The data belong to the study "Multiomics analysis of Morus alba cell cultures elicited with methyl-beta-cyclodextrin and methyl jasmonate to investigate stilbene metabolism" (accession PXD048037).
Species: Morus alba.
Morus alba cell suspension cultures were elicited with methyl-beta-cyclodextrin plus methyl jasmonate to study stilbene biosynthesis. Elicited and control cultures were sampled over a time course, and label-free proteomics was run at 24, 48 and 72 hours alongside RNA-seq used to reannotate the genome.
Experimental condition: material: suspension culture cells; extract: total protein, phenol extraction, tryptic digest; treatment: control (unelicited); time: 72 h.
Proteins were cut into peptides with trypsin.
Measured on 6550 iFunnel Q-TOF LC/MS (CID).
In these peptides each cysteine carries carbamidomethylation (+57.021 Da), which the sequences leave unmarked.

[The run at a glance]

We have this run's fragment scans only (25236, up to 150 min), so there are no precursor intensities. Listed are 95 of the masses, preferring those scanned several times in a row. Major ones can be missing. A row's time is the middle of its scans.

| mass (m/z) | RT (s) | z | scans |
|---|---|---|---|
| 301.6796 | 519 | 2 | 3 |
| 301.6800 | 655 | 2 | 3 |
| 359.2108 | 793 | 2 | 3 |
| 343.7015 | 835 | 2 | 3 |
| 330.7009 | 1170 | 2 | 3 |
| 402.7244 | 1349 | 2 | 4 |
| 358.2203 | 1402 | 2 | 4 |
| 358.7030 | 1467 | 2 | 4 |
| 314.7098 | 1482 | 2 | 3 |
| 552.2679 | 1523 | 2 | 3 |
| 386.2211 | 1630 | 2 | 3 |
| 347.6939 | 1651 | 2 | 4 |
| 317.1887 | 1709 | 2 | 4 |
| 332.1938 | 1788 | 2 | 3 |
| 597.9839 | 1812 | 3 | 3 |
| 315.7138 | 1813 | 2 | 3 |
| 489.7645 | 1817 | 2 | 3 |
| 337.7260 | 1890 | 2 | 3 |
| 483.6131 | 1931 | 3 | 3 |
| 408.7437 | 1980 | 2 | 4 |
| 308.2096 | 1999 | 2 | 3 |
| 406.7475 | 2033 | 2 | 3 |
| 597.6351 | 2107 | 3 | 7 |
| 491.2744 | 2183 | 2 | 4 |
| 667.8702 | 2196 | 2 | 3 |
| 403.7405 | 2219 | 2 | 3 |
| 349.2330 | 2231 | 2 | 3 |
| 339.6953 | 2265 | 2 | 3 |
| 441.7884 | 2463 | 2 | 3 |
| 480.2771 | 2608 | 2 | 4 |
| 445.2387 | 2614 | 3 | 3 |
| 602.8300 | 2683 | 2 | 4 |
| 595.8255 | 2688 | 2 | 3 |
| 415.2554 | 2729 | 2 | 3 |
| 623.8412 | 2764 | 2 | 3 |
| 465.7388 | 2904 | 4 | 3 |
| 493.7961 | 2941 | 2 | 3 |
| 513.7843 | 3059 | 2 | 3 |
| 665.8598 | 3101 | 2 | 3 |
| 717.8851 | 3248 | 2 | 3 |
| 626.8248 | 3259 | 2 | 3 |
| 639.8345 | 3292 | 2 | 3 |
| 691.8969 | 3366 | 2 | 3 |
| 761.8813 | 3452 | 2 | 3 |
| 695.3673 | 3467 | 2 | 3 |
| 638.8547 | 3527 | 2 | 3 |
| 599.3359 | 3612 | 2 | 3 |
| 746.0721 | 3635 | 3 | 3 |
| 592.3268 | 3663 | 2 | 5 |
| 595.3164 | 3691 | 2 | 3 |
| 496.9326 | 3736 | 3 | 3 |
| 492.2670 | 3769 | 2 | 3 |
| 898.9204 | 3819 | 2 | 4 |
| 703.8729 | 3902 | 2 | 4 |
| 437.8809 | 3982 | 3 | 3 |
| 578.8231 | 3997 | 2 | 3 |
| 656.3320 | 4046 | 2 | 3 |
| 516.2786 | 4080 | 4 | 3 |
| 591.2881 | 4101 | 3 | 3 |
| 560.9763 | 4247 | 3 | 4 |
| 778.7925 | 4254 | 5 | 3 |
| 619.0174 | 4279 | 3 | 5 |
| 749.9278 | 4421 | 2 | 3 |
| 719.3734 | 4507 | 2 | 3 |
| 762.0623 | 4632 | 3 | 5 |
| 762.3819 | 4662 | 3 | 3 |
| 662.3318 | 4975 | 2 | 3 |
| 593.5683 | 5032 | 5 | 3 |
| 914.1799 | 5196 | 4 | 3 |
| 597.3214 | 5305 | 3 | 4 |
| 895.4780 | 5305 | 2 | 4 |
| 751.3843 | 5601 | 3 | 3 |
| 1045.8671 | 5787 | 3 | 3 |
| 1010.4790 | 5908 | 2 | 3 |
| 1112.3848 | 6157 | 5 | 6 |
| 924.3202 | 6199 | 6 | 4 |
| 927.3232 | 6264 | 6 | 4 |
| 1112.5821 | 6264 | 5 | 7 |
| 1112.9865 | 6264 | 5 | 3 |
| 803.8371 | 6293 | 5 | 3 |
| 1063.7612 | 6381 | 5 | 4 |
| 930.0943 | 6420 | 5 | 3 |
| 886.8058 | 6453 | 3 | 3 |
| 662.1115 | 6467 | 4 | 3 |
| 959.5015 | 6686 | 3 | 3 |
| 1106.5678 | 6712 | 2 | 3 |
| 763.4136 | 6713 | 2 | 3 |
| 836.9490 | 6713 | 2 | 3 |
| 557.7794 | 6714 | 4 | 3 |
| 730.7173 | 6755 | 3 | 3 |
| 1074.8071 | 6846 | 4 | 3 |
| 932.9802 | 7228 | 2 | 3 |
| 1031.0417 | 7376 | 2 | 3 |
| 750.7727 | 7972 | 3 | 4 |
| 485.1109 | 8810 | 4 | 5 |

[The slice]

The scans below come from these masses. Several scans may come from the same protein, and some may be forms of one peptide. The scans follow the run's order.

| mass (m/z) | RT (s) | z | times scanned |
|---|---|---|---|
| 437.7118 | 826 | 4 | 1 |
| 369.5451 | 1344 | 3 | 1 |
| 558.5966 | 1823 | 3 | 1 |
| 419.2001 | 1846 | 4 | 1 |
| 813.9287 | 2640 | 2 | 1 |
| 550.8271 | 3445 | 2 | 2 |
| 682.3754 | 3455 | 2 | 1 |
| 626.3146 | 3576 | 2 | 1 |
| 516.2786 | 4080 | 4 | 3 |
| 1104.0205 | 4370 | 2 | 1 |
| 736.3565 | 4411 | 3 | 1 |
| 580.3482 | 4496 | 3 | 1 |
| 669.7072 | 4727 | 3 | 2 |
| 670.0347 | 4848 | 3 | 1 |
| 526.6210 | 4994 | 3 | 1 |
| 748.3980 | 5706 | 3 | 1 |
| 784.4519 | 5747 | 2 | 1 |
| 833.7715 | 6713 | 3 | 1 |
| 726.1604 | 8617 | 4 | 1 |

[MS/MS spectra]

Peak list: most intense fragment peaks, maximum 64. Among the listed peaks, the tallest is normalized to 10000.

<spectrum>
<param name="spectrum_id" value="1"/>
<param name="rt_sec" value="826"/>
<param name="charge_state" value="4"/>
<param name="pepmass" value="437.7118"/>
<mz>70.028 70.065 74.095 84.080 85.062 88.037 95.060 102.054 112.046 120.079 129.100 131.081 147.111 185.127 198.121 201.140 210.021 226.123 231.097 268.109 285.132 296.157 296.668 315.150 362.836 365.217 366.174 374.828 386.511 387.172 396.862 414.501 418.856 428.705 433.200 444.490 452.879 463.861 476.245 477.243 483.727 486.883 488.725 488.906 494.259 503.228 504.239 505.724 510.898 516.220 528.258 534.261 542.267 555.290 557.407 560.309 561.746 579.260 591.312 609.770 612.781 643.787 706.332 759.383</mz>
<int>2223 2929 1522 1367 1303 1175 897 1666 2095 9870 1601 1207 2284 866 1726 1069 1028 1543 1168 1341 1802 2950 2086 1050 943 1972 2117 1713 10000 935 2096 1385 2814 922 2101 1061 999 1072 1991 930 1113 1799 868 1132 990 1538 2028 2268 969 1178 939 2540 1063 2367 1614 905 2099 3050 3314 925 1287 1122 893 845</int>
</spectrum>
Rank 1: FHKEEEKNDPEFAK
Est. probability: 99%
Competing matches: none found
Source protein: Phosphoglycerate kinase (L484_003013, W9QWX1, Morus notabilis)
Ions assigned: immonium P (70.065), immonium K-NH3 (84.080), immonium D (88.037), immonium E (102.054), immonium F (120.079), y1-H2O (129.100), y1 (147.111), b2 (285.132), y5++ (296.157), y3 (365.217), b9+++ (386.511), b10+++ (418.856), precursor-H2O++++ (433.200), y4-H2O (476.245), y4-NH3 (477.243), y4 (494.259), b12+++ (510.898), y13+++ (534.261), b4 (542.267), b9++ (579.260), y5 (591.312), y6 (706.332)

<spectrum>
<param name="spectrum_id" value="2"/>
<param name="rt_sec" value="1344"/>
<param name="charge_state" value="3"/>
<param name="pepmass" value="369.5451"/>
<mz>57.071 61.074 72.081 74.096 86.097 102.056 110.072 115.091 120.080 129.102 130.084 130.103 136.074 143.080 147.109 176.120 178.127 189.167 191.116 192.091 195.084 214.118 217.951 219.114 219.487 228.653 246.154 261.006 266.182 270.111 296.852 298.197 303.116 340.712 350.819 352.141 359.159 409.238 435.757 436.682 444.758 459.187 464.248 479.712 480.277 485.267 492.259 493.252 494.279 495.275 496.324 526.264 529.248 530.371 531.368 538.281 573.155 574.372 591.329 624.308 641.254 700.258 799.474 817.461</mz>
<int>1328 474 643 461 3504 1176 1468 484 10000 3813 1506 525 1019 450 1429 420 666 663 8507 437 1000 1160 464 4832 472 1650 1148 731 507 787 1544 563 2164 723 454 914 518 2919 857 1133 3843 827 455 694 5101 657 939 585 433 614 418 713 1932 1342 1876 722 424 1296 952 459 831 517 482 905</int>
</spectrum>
Rank 1: FAAGTEAIAKK
Est. probability: 90%
Competing matches: none found
Source protein: Phosphoglycerate kinase (L484_003013, W9QWX1, Morus notabilis)
Ions assigned: immonium L/I (86.097), immonium E (102.056), immonium F (120.080), y1-H2O (129.102), y1-NH3 (130.084), y1-H2O iso1 (130.103), internal AA (143.080), a2 (191.116), b2 (219.114), y8++ (409.238), y9-H2O++ (435.757), y9++ (444.758), y10++ (480.277), y5 (530.371), y8-H2O (799.474)

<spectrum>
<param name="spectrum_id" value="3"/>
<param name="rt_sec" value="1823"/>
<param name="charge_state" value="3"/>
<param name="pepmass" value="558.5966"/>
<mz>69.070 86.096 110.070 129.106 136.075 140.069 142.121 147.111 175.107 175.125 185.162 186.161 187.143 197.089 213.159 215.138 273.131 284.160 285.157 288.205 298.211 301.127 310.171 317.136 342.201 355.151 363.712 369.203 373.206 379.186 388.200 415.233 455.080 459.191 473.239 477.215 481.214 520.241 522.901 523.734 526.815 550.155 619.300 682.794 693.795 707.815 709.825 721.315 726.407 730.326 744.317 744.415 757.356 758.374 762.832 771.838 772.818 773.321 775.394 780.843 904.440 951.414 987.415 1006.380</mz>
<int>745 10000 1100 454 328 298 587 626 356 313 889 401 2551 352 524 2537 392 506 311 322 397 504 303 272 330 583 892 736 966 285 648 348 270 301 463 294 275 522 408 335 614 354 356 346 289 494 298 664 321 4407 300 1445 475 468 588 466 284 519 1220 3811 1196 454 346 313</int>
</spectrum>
Rank 1: ITSCRPSDFHYYK
Est. probability: 99%
Competing matches: none found
Source protein: Epidermis-specific secreted glycoprotein EP1 (L484_018658, W9S9U6, Morus notabilis)
Ions assigned: immonium L/I (86.096), immonium H (110.070), immonium Y (136.075), y1 (147.111), a2 (187.143), b2 (215.138), internal HY-CO (273.131), b3-H2O (284.160), internal HY (301.127), y2 (310.171), internal CR (317.136), y5++ (379.186), y3 (473.239), b9-H2O++ (523.734), b11++ (682.794), y11-H2O++ (721.315), y11++ (730.326), y5 (757.356), y12-H2O++ (771.838), y12++ (780.843)

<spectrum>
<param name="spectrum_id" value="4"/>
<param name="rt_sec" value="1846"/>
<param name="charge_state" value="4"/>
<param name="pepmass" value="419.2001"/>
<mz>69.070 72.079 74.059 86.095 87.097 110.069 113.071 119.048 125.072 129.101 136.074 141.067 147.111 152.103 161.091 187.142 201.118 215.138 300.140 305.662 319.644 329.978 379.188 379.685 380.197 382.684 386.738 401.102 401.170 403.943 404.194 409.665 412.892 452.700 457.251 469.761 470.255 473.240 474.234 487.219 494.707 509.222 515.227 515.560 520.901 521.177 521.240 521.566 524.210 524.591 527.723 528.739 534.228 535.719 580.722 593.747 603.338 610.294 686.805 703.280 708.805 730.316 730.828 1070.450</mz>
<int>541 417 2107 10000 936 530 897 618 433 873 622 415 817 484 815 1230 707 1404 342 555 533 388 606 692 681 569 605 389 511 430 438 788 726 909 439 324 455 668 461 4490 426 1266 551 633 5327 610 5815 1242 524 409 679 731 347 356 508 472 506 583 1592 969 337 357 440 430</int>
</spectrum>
The same neutral mass as scan 3, at another charge and at about the same time. Shared peaks include that scan's b2, y1, y3, y5++ and y11++.
Rank 1: ITSCRPSDFHYYK
Est. probability: 99%
Competing matches: none found
Source protein: Epidermis-specific secreted glycoprotein EP1 (L484_018658, W9S9U6, Morus notabilis)
Ions assigned: y1++ (74.059), immonium L/I (86.095), immonium H (110.069), y1-H2O (129.101), immonium Y (136.074), y1 (147.111), a2 (187.142), b2 (215.138), y5++ (379.188), y3 (473.240), y11+++ (487.219), y12+++ (520.901), y12+++ iso1 (521.240), y8++ (528.739), y4 (610.294), y10++ (686.805), y11++ (730.316)

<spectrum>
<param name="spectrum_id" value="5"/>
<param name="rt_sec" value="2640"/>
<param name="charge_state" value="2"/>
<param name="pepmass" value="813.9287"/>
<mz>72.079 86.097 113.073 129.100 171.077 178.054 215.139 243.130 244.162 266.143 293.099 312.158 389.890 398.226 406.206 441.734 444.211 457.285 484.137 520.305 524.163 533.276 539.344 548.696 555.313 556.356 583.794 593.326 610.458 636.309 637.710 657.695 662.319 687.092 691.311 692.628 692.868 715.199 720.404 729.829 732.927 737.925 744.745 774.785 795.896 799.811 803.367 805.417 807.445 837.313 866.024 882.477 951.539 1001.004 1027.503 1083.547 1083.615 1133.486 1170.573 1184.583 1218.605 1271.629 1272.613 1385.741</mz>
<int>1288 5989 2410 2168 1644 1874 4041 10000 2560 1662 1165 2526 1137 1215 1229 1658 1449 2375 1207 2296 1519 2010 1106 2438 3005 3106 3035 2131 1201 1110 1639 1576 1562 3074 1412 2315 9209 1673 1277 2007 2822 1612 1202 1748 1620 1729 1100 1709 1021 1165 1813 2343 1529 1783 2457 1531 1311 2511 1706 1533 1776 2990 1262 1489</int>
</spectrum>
Rank 1: LELSTGGSYYVGRPK
Est. probability: 99%
Competing matches: none found
Source protein: Epidermis-specific secreted glycoprotein EP1 (L484_018658, W9S9U6, Morus notabilis)
Ions assigned: immonium V (72.079), immonium L/I (86.097), y1-H2O (129.100), a2 (215.139), b2 (243.130), y2 (244.162), y7++ (441.734), y4 (457.285), y10-H2O++ (533.276), y5 (556.356), y11-H2O++ (583.794), y12++ (636.309), y13++ (692.868), precursor-NH3++ (805.417), y7 (882.477), y10 (1083.547), b11 (1170.573), y11 (1184.583), y12 (1271.629)

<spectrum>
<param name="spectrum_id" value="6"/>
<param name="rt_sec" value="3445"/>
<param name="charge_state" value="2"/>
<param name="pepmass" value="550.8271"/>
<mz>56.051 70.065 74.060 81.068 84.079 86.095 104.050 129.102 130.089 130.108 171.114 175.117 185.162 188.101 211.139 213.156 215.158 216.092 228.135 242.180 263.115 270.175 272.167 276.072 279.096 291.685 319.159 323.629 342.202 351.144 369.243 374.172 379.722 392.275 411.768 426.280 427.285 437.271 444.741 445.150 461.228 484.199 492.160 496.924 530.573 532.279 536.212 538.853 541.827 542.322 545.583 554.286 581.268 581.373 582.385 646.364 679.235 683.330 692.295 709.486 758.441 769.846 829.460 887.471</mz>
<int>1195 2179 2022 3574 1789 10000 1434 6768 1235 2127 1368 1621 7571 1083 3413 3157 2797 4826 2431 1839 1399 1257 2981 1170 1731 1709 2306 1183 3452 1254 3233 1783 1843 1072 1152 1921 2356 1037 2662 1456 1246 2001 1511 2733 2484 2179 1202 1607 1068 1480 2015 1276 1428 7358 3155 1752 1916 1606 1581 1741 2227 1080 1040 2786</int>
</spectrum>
Rank 1: (+27.99)-YSLKPLVPR
Est. probability: 20%
Competing matches: YS(+27.99)LKPLVPR, probability 10%
The site of the modification is ambiguous.
Source protein: Phosphoglycerate kinase (L484_003013, W9QWX1, Morus notabilis), if the peptide is right
Ions assigned under the best match: immonium P (70.065), immonium L/I (86.095), y1 (175.117), y2 (272.167), b2 (279.096), b3-H2O (374.172), precursor-H2O++ (541.827), precursor-NH3++ (542.322), y5 (581.373)

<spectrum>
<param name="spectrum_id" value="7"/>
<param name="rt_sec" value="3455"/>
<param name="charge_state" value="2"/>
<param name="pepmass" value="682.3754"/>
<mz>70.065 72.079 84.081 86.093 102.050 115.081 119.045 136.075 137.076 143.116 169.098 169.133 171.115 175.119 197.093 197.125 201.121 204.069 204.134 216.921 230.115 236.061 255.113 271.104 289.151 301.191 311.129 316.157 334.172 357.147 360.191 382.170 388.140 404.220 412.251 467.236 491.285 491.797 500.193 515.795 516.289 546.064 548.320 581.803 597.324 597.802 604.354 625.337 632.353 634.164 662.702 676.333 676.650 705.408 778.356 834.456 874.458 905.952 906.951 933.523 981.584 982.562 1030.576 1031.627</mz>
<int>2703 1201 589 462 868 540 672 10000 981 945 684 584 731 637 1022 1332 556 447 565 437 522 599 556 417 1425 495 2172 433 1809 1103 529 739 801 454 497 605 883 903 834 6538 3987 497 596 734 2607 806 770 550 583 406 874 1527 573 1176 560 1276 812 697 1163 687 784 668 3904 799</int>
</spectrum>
Rank 1: GLYPVETISTVGK
Est. probability: 99%
Competing matches: none found
Source protein: Pyruvate kinase (L484_016818, W9S4J3, Morus notabilis)
Ions assigned: immonium P (70.065), immonium V (72.079), immonium K-NH3 (84.081), immonium L/I (86.093), immonium Y (136.075), immonium Y iso1 (137.076), a2 (143.116), b2 (171.115), internal IS (201.121), y2 (204.134), b3 (334.172), internal YPV (360.191), y5 (491.285), y10++ (515.795), y11++ (597.324), y7 (705.408), y8 (834.456), y9 (933.523), y10 (1030.576)

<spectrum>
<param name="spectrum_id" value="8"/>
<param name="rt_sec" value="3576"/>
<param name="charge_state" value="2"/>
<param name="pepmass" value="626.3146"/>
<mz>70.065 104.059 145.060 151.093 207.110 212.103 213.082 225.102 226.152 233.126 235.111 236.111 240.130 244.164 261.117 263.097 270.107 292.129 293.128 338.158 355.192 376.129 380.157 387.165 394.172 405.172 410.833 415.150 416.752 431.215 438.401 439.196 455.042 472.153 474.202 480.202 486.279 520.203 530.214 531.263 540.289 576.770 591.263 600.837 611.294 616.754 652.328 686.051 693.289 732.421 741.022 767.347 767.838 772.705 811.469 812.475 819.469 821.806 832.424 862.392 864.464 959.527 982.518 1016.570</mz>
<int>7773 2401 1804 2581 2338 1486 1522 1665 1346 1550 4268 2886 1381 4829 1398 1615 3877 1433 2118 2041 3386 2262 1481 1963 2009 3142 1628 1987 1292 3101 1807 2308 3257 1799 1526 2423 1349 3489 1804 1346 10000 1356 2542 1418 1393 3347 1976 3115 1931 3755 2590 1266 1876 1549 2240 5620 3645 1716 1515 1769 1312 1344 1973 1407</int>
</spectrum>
Rank 1: DGPYSFVIEPK
Est. probability: 99%
Competing matches: none found
Source protein: Epidermis-specific secreted glycoprotein EP1 (L484_018658, W9S9U6, Morus notabilis)
Ions assigned: immonium P (70.065), a2 (145.060), y2-H2O (226.152), y2 (244.164), b3 (270.107), y3-H2O (355.192), internal GPYS (405.172), b5 (520.203), y9++ (540.289), y6 (732.421), y7 (819.469), y8 (982.518)

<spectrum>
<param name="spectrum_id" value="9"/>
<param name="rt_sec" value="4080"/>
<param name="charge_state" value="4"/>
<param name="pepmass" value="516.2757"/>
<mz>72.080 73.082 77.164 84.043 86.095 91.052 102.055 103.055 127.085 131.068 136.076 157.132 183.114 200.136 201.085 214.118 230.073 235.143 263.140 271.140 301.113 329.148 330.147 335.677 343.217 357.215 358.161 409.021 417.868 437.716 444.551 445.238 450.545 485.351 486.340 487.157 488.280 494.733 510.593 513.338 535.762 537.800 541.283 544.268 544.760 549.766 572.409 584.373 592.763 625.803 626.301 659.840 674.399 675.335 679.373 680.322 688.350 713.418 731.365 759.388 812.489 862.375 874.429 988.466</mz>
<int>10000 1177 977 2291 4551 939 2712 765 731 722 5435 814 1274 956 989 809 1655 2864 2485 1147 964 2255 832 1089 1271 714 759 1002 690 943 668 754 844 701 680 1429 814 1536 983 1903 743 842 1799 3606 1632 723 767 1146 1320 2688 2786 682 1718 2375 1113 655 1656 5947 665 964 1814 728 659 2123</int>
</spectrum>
Rank 1: KLASLAEVYVNDAFGTAHR
Est. probability: 99%
Competing matches: none found
Source protein: Phosphoglycerate kinase (L484_003013, W9QWX1, Morus notabilis)
Ions assigned: immonium V (72.080), immonium V iso1 (73.082), immonium E-H2O (84.043), immonium L/I (86.095), immonium E (102.055), immonium Y (136.076), internal AE (201.085), internal VN (214.118), internal VY-CO (235.143), internal VY (263.140), internal NDA (301.113), internal VND (329.148), y6-H2O++ (335.677), b7++ (357.215), y8++ (437.716), b9++ (488.280), y9++ (494.733), b5 (513.338), y10-NH3++ (535.762), y5 (541.283), y10++ (544.268), b6 (584.373), y11++ (625.803), y11++ iso1 (626.301), y12++ (675.335), y6 (688.350), b7 (713.418), y7 (759.388), b8 (812.489), y8 (874.429), y9 (988.466)

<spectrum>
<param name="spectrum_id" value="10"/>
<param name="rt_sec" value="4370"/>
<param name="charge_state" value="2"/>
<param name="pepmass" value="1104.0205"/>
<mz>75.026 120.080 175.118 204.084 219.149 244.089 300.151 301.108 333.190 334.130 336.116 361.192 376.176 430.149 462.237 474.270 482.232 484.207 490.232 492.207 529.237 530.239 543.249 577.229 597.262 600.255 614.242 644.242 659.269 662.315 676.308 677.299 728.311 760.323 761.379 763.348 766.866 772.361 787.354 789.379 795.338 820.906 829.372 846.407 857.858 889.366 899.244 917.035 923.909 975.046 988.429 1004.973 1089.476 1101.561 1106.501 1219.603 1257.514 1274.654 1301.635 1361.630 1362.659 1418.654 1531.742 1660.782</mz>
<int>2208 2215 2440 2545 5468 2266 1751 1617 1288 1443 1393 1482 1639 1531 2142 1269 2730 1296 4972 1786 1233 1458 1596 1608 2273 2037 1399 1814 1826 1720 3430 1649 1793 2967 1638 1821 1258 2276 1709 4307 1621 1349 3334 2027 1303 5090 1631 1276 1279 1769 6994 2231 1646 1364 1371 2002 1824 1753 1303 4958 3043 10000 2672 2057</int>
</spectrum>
Rank 1: FVNEGELGPYIVEYDGSYR
Est. probability: 99%
Competing matches: none found
Source protein: Epidermis-specific secreted glycoprotein EP1 (L484_018658, W9S9U6, Morus notabilis)
Ions assigned: immonium F (120.080), y1 (175.118), a2 (219.149), a3 (333.190), internal YDG (336.116), b3 (361.192), y4 (482.232), b4 (490.232), b5-H2O (529.237), y5 (597.262), b6-NH3 (659.269), y6 (760.323), a7 (761.379), b7-NH3 (772.361), b7 (789.379), b8-NH3 (829.372), b8 (846.407), y7 (889.366), y8 (988.429), b10-NH3 (1089.476), b10 (1106.501), b11 (1219.603), b12-NH3 (1301.635), y11 (1361.630), y12 (1418.654), y13 (1531.742), y14 (1660.782)

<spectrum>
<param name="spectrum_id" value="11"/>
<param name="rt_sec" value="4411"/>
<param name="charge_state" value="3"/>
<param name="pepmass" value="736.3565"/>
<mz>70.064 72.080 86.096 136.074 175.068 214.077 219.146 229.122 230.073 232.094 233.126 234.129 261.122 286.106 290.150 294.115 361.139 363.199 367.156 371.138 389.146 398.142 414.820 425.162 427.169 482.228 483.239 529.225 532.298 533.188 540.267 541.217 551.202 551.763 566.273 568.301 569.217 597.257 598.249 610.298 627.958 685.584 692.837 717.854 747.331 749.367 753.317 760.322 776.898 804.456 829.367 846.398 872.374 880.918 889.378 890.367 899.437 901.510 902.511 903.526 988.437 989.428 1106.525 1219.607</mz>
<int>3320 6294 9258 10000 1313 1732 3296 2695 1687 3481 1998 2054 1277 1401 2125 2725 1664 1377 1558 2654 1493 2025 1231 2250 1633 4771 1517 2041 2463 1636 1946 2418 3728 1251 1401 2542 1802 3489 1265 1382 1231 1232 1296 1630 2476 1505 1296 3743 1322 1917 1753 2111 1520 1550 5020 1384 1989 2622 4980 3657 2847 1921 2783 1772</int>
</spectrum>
Same neutral mass as scan 10, at another charge. Shared peaks include scan 10's b8, b10, b11, y4, y5, y6, y7 and y8.
Rank 1: FVNEGELGPYIVEYDGSYR
Est. probability: 90%
Competing matches: none found
Source protein: Epidermis-specific secreted glycoprotein EP1 (L484_018658, W9S9U6, Morus notabilis)
Ions assigned: immonium P (70.064), immonium V (72.080), immonium L/I (86.096), immonium Y (136.074), a2 (219.146), y4 (482.228), y5 (597.257), y6 (760.322), b8-NH3 (829.367), b8 (846.398), y7 (889.378), y8 (988.437), b10 (1106.525), b11 (1219.607)

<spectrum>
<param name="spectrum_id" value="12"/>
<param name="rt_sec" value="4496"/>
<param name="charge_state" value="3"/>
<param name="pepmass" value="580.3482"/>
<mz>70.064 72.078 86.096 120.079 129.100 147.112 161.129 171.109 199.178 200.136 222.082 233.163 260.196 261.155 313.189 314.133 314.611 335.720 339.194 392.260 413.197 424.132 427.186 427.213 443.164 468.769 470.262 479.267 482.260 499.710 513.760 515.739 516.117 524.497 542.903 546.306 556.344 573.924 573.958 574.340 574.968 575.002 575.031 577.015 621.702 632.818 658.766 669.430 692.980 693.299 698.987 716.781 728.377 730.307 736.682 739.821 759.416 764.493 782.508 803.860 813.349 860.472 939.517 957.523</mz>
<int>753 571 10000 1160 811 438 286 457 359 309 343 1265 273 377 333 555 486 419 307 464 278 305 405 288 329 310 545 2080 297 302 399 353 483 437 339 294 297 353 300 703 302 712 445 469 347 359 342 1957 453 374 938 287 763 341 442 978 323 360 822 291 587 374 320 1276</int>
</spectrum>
Rank 1: AKGVSILLPTDVVIADK
Est. probability: 90%
Competing matches: none found
Source protein: Phosphoglycerate kinase (L484_003013, W9QWX1, Morus notabilis)
Ions assigned: immonium P (70.064), immonium V (72.078), immonium L/I (86.096), b3-H2O++ (120.079), y1-H2O (129.100), y1 (147.112), b2 (200.136), internal PTD (314.133), y9-H2O++ (470.262), y9++ (479.267), b6 (556.344), precursor-H2O+++ (574.340), b7 (669.430), y7 (759.416), b8-H2O (764.493), b8 (782.508), y8 (860.472), y9-H2O (939.517), y9 (957.523)

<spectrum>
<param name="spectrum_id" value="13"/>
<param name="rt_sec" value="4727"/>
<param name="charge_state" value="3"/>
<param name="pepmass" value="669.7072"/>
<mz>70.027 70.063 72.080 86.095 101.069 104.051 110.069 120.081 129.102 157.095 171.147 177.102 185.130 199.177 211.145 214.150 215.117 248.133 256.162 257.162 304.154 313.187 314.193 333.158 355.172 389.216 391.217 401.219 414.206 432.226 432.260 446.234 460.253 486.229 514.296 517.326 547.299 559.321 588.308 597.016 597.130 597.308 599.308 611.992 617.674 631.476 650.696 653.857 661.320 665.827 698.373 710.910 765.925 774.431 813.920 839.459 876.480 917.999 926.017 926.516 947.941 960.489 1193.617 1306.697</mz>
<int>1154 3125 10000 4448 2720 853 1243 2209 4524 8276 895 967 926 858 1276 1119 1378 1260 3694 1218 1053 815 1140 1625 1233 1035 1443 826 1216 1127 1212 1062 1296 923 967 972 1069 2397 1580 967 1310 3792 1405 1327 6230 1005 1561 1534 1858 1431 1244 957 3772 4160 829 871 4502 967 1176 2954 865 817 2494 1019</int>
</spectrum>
Rank 1: GVVGFQLLPNGNIVLHDSK
Est. probability: 99%
Competing matches: none found
Source protein: Epidermis-specific secreted glycoprotein EP1 (L484_018658, W9S9U6, Morus notabilis)
Ions assigned: immonium P (70.063), immonium V (72.080), immonium L/I (86.095), immonium Q (101.069), immonium H (110.069), immonium F (120.081), a2 (129.102), b2 (157.095), b3 (256.162), b4 (313.187), internal FQL (389.216), internal GFQL (446.234), b5 (460.253), y4 (486.229), b6 (588.308), y11++ (597.308), y5 (599.308), y17+++ (617.674), y18+++ (650.696), y12++ (653.857), y6 (698.373), y14-NH3++ (765.925), y14++ (774.431), y15-NH3++ (839.459), y16++ (876.480), y17++ (926.017), y11 (1193.617), y12 (1306.697)

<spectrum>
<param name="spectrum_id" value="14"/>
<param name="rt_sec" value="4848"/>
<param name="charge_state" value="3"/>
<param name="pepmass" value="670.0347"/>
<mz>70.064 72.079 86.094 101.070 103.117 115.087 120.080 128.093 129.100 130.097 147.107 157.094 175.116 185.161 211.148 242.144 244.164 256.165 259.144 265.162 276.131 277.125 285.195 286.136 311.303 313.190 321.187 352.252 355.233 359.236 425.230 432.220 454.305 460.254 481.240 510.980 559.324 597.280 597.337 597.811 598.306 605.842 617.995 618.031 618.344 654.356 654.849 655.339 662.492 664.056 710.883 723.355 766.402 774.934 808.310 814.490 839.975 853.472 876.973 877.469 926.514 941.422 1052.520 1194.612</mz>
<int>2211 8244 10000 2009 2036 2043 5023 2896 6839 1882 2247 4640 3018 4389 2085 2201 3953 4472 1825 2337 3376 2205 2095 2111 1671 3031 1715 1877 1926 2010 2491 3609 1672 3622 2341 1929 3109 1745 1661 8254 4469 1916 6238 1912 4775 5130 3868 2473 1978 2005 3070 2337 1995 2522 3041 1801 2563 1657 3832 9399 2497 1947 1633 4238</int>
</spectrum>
Relative to scan 13, the neutral mass is about 0.98 Da heavier. Shared peaks include that scan's b2, b3, b4 and b5. Moved by the same mass, divided by the ion's charge: that scan's y11 to 1194.612, y11++ to 597.811, y12++ to 654.356, y14++ to 774.934, y16++ to 876.973.
Rank 1: GVVGFQLLPN(+0.98)GNIVLHDSK
Est. probability: 60%
Competing matches: GVVGFQLLPNGN(+0.98)IVLHDSK, probability 10%
The site of the modification is ambiguous.
Source protein: Epidermis-specific secreted glycoprotein EP1 (L484_018658, W9S9U6, Morus notabilis), if the peptide is right
Ions assigned under the best match: immonium P (70.064), immonium V (72.079), immonium L/I (86.094), immonium F (120.080), a2 (129.100), b2 (157.094), b3 (256.165), a4 (285.195), b4 (313.190), internal QLL (355.233), b5 (460.254), y11++ (597.811), y12++ (654.356), y13++ (710.883), y14-NH3++ (766.402), y14++ (774.934), b8 (814.490), y16++ (876.973), y17++ (926.514), y11 (1194.612)

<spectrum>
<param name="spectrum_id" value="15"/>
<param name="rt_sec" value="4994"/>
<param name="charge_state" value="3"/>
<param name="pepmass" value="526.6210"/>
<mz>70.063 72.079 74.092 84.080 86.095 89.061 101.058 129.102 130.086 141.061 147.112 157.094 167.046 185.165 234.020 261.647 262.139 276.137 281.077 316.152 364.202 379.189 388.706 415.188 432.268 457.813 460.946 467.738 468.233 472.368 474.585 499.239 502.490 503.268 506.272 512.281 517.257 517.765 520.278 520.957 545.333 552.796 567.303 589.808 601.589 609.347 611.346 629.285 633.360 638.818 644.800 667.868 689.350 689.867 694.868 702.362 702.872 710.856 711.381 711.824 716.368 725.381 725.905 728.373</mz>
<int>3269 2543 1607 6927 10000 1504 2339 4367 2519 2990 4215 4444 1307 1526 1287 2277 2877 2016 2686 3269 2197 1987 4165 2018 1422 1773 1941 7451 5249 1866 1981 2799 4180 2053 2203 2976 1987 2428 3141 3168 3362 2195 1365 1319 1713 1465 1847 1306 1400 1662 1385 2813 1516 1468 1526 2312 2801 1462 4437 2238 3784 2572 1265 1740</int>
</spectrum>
Rank 1: GVSILLPTDVVIADK with a calcium ion in place of two protons (+37.947 Da) (unlocalised)
Est. probability: 30%
Competing matches: none found
Source protein: Phosphoglycerate kinase (L484_003013, W9QWX1, Morus notabilis), if the peptide is right
Ions assigned: immonium P (70.063), immonium V (72.079), immonium K-NH3 (84.080), immonium L/I (86.095), a2 (129.102), y1-NH3 (130.086), y1 (147.112), y2 (262.139), y3-NH3 (316.152), y5 (545.333), y12++ (667.868), y13-NH3++ (702.872), y13++ (711.381)

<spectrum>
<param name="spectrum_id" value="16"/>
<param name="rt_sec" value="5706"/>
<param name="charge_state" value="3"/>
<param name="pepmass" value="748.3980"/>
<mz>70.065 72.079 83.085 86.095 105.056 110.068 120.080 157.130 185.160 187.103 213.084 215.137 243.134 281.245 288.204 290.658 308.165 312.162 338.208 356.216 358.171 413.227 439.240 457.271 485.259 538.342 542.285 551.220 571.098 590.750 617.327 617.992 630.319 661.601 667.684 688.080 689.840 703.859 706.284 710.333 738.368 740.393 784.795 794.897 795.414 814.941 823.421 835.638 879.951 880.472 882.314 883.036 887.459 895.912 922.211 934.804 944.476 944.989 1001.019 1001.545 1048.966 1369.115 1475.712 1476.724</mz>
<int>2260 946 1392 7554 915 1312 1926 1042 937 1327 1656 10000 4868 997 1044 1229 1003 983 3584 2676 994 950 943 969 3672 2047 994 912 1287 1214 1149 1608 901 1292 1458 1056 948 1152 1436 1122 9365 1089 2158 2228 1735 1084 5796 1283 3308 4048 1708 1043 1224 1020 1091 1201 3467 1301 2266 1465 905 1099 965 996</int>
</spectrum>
Rank 1: EILELGLPDDGYNYLLHLR
Est. probability: 99%
Competing matches: none found
Source protein: Protein LTV1-like protein (L484_019425, W9RQV0, Morus notabilis)
Ions assigned: immonium P (70.065), immonium L/I (86.095), immonium H (110.068), internal PD (213.084), a2 (215.137), b2 (243.134), y2 (288.204), b3-H2O (338.208), b3 (356.216), b4 (485.259), y4 (538.342), y17+++ (667.684), y11++ (689.840), y12++ (738.368), y13++ (794.897), y14++ (823.421), y15++ (879.951), y16++ (944.476), y17++ (1001.019), y12 (1475.712), y12 iso1 (1476.724)

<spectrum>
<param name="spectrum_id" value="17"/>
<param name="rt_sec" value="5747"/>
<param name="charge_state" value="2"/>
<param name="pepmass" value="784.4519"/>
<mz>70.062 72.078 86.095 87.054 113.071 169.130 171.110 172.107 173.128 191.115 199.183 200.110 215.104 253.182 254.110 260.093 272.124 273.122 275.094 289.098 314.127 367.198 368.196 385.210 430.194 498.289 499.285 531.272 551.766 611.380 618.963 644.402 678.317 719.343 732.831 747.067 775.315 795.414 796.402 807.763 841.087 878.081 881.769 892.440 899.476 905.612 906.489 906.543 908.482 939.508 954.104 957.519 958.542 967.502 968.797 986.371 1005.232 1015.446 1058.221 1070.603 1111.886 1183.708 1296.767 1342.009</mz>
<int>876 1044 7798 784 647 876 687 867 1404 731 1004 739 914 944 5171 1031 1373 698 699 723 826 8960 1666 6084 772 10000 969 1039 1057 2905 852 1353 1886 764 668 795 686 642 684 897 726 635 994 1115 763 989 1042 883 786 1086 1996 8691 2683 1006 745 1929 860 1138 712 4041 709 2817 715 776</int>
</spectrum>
Rank 1: (+27.99)-GVSILLPTDVVIADK
Est. probability: 35%
Competing matches: none found
Source protein: Phosphoglycerate kinase (L484_003013, W9QWX1, Morus notabilis), if the peptide is right
Ions assigned: immonium P (70.062), immonium V (72.078), immonium L/I (86.095), internal DV (215.104), b3-H2O (254.110), b3 (272.124), b4-H2O (367.198), b4 (385.210), b5 (498.289), b6 (611.380), y6 (644.402), b9-H2O (906.489), y9-H2O (939.508), y9 (957.519), y10 (1070.603), y11 (1183.708), y12 (1296.767)

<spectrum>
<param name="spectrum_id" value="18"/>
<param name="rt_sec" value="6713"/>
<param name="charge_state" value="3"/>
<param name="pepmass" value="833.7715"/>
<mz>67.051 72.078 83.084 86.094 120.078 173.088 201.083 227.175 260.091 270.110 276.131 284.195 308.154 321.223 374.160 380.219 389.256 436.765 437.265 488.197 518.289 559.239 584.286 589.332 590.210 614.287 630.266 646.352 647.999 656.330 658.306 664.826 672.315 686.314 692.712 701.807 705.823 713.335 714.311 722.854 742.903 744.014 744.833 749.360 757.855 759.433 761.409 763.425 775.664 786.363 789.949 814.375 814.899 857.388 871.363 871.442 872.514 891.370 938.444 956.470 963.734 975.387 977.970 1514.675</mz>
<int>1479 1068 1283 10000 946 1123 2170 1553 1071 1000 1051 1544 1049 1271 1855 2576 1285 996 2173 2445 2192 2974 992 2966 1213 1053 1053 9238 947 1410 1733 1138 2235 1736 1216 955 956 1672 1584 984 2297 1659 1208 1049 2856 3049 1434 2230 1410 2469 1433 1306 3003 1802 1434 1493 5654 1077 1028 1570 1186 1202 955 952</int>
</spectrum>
Rank 1: no peptide assigned

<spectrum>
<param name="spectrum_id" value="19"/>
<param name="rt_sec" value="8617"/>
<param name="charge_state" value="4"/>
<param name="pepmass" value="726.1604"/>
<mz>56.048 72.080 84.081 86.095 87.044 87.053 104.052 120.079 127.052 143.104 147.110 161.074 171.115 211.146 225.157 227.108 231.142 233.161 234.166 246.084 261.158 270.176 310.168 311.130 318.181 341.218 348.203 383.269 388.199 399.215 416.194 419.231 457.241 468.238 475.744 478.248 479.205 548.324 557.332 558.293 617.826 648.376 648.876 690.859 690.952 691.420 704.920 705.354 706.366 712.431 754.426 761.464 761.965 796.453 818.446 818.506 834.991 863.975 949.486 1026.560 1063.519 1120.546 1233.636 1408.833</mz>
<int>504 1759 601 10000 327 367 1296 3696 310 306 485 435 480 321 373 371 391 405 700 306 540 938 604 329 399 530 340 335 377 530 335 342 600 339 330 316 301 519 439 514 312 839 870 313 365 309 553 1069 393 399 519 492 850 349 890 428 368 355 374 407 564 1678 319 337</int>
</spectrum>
Rank 1: IGVIESLLEKVNLLFLGGGMIFTFYK
Est. probability: 99%
Competing matches: none found
Source protein: Phosphoglycerate kinase (L484_003013, W9QWX1, Morus notabilis)
Ions assigned: immonium V (72.080), immonium K-NH3 (84.081), immonium L/I (86.095), immonium M (104.052), immonium F (120.079), y1 (147.110), b2 (171.115), internal LF (261.158), internal FLG (318.181), internal NLL (341.218), b4 (383.269), y3 (457.241), y4 (558.293), b12++ (648.376), b12++ iso1 (648.876), y12++ (690.859), b13++ (704.920), y5 (705.354), b7 (712.431), b14++ (761.464), b14++ iso1 (761.965), y6 (818.446), b15++ (834.991), y7 (949.486), y9 (1063.519), y10 (1120.546), y11 (1233.636), b13 (1408.833)

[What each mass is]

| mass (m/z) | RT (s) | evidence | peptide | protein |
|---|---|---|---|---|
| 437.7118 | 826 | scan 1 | FHKEEEKNDPEFAK | Phosphoglycerate kinase (W9QWX1) |
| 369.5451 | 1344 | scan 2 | FAAGTEAIAKK | Phosphoglycerate kinase (W9QWX1) |
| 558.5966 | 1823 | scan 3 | ITSCRPSDFHYYK | Epidermis-specific secreted glycoprotein EP1 (W9S9U6) |
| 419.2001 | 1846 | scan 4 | ITSCRPSDFHYYK | Epidermis-specific secreted glycoprotein EP1 (W9S9U6) |
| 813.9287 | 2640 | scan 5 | LELSTGGSYYVGRPK | Epidermis-specific secreted glycoprotein EP1 (W9S9U6) |
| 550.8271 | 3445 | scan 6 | (+27.99)-YSLKPLVPR (only a guess) | Phosphoglycerate kinase (W9QWX1), if the peptide is right |
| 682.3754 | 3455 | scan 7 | GLYPVETISTVGK | Pyruvate kinase (W9S4J3) |
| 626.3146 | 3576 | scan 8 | DGPYSFVIEPK | Epidermis-specific secreted glycoprotein EP1 (W9S9U6) |
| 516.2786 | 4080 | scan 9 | KLASLAEVYVNDAFGTAHR | Phosphoglycerate kinase (W9QWX1) |
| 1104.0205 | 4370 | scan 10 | FVNEGELGPYIVEYDGSYR | Epidermis-specific secreted glycoprotein EP1 (W9S9U6) |
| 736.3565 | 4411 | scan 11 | FVNEGELGPYIVEYDGSYR | Epidermis-specific secreted glycoprotein EP1 (W9S9U6) |
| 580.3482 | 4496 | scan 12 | AKGVSILLPTDVVIADK | Phosphoglycerate kinase (W9QWX1) |
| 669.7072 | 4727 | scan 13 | GVVGFQLLPNGNIVLHDSK | Epidermis-specific secreted glycoprotein EP1 (W9S9U6) |
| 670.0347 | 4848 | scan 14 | GVVGFQLLPN(+0.98)GNIVLHDSK (uncertain) | Epidermis-specific secreted glycoprotein EP1 (W9S9U6), if the peptide is right |
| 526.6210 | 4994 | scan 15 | GVSILLPTDVVIADK and a calcium ion in place of two protons (+37.947 Da), position not fixed by the fragments (only a guess) | Phosphoglycerate kinase (W9QWX1), if the peptide is right |
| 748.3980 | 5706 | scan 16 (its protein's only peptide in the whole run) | EILELGLPDDGYNYLLHLR | Protein LTV1-like protein (W9RQV0) (rests on one peptide) |
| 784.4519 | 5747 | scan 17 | (+27.99)-GVSILLPTDVVIADK (only a guess) | Phosphoglycerate kinase (W9QWX1), if the peptide is right |
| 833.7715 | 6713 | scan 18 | unknown | - |
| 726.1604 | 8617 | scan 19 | IGVIESLLEKVNLLFLGGGMIFTFYK | Phosphoglycerate kinase (W9QWX1) |

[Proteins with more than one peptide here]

- Scans 1, 2, 9, 12 and 19: 5 peptides of Phosphoglycerate kinase (L484_003013, W9QWX1, Morus notabilis). These scans cover residues 123-155, 207-232, 260-276 and 332-342 of its 401 residues. Scans 6, 15 and 17 may belong here too.
- Scans 3, 4, 5, 8, 10, 11 and 13: 5 peptides of Epidermis-specific secreted glycoprotein EP1 (L484_018658, W9S9U6, Morus notabilis). These scans cover residues 38-56, 135-153, 189-199, 251-265 and 350-362 of its 431 residues. Scan 14 may belong here too.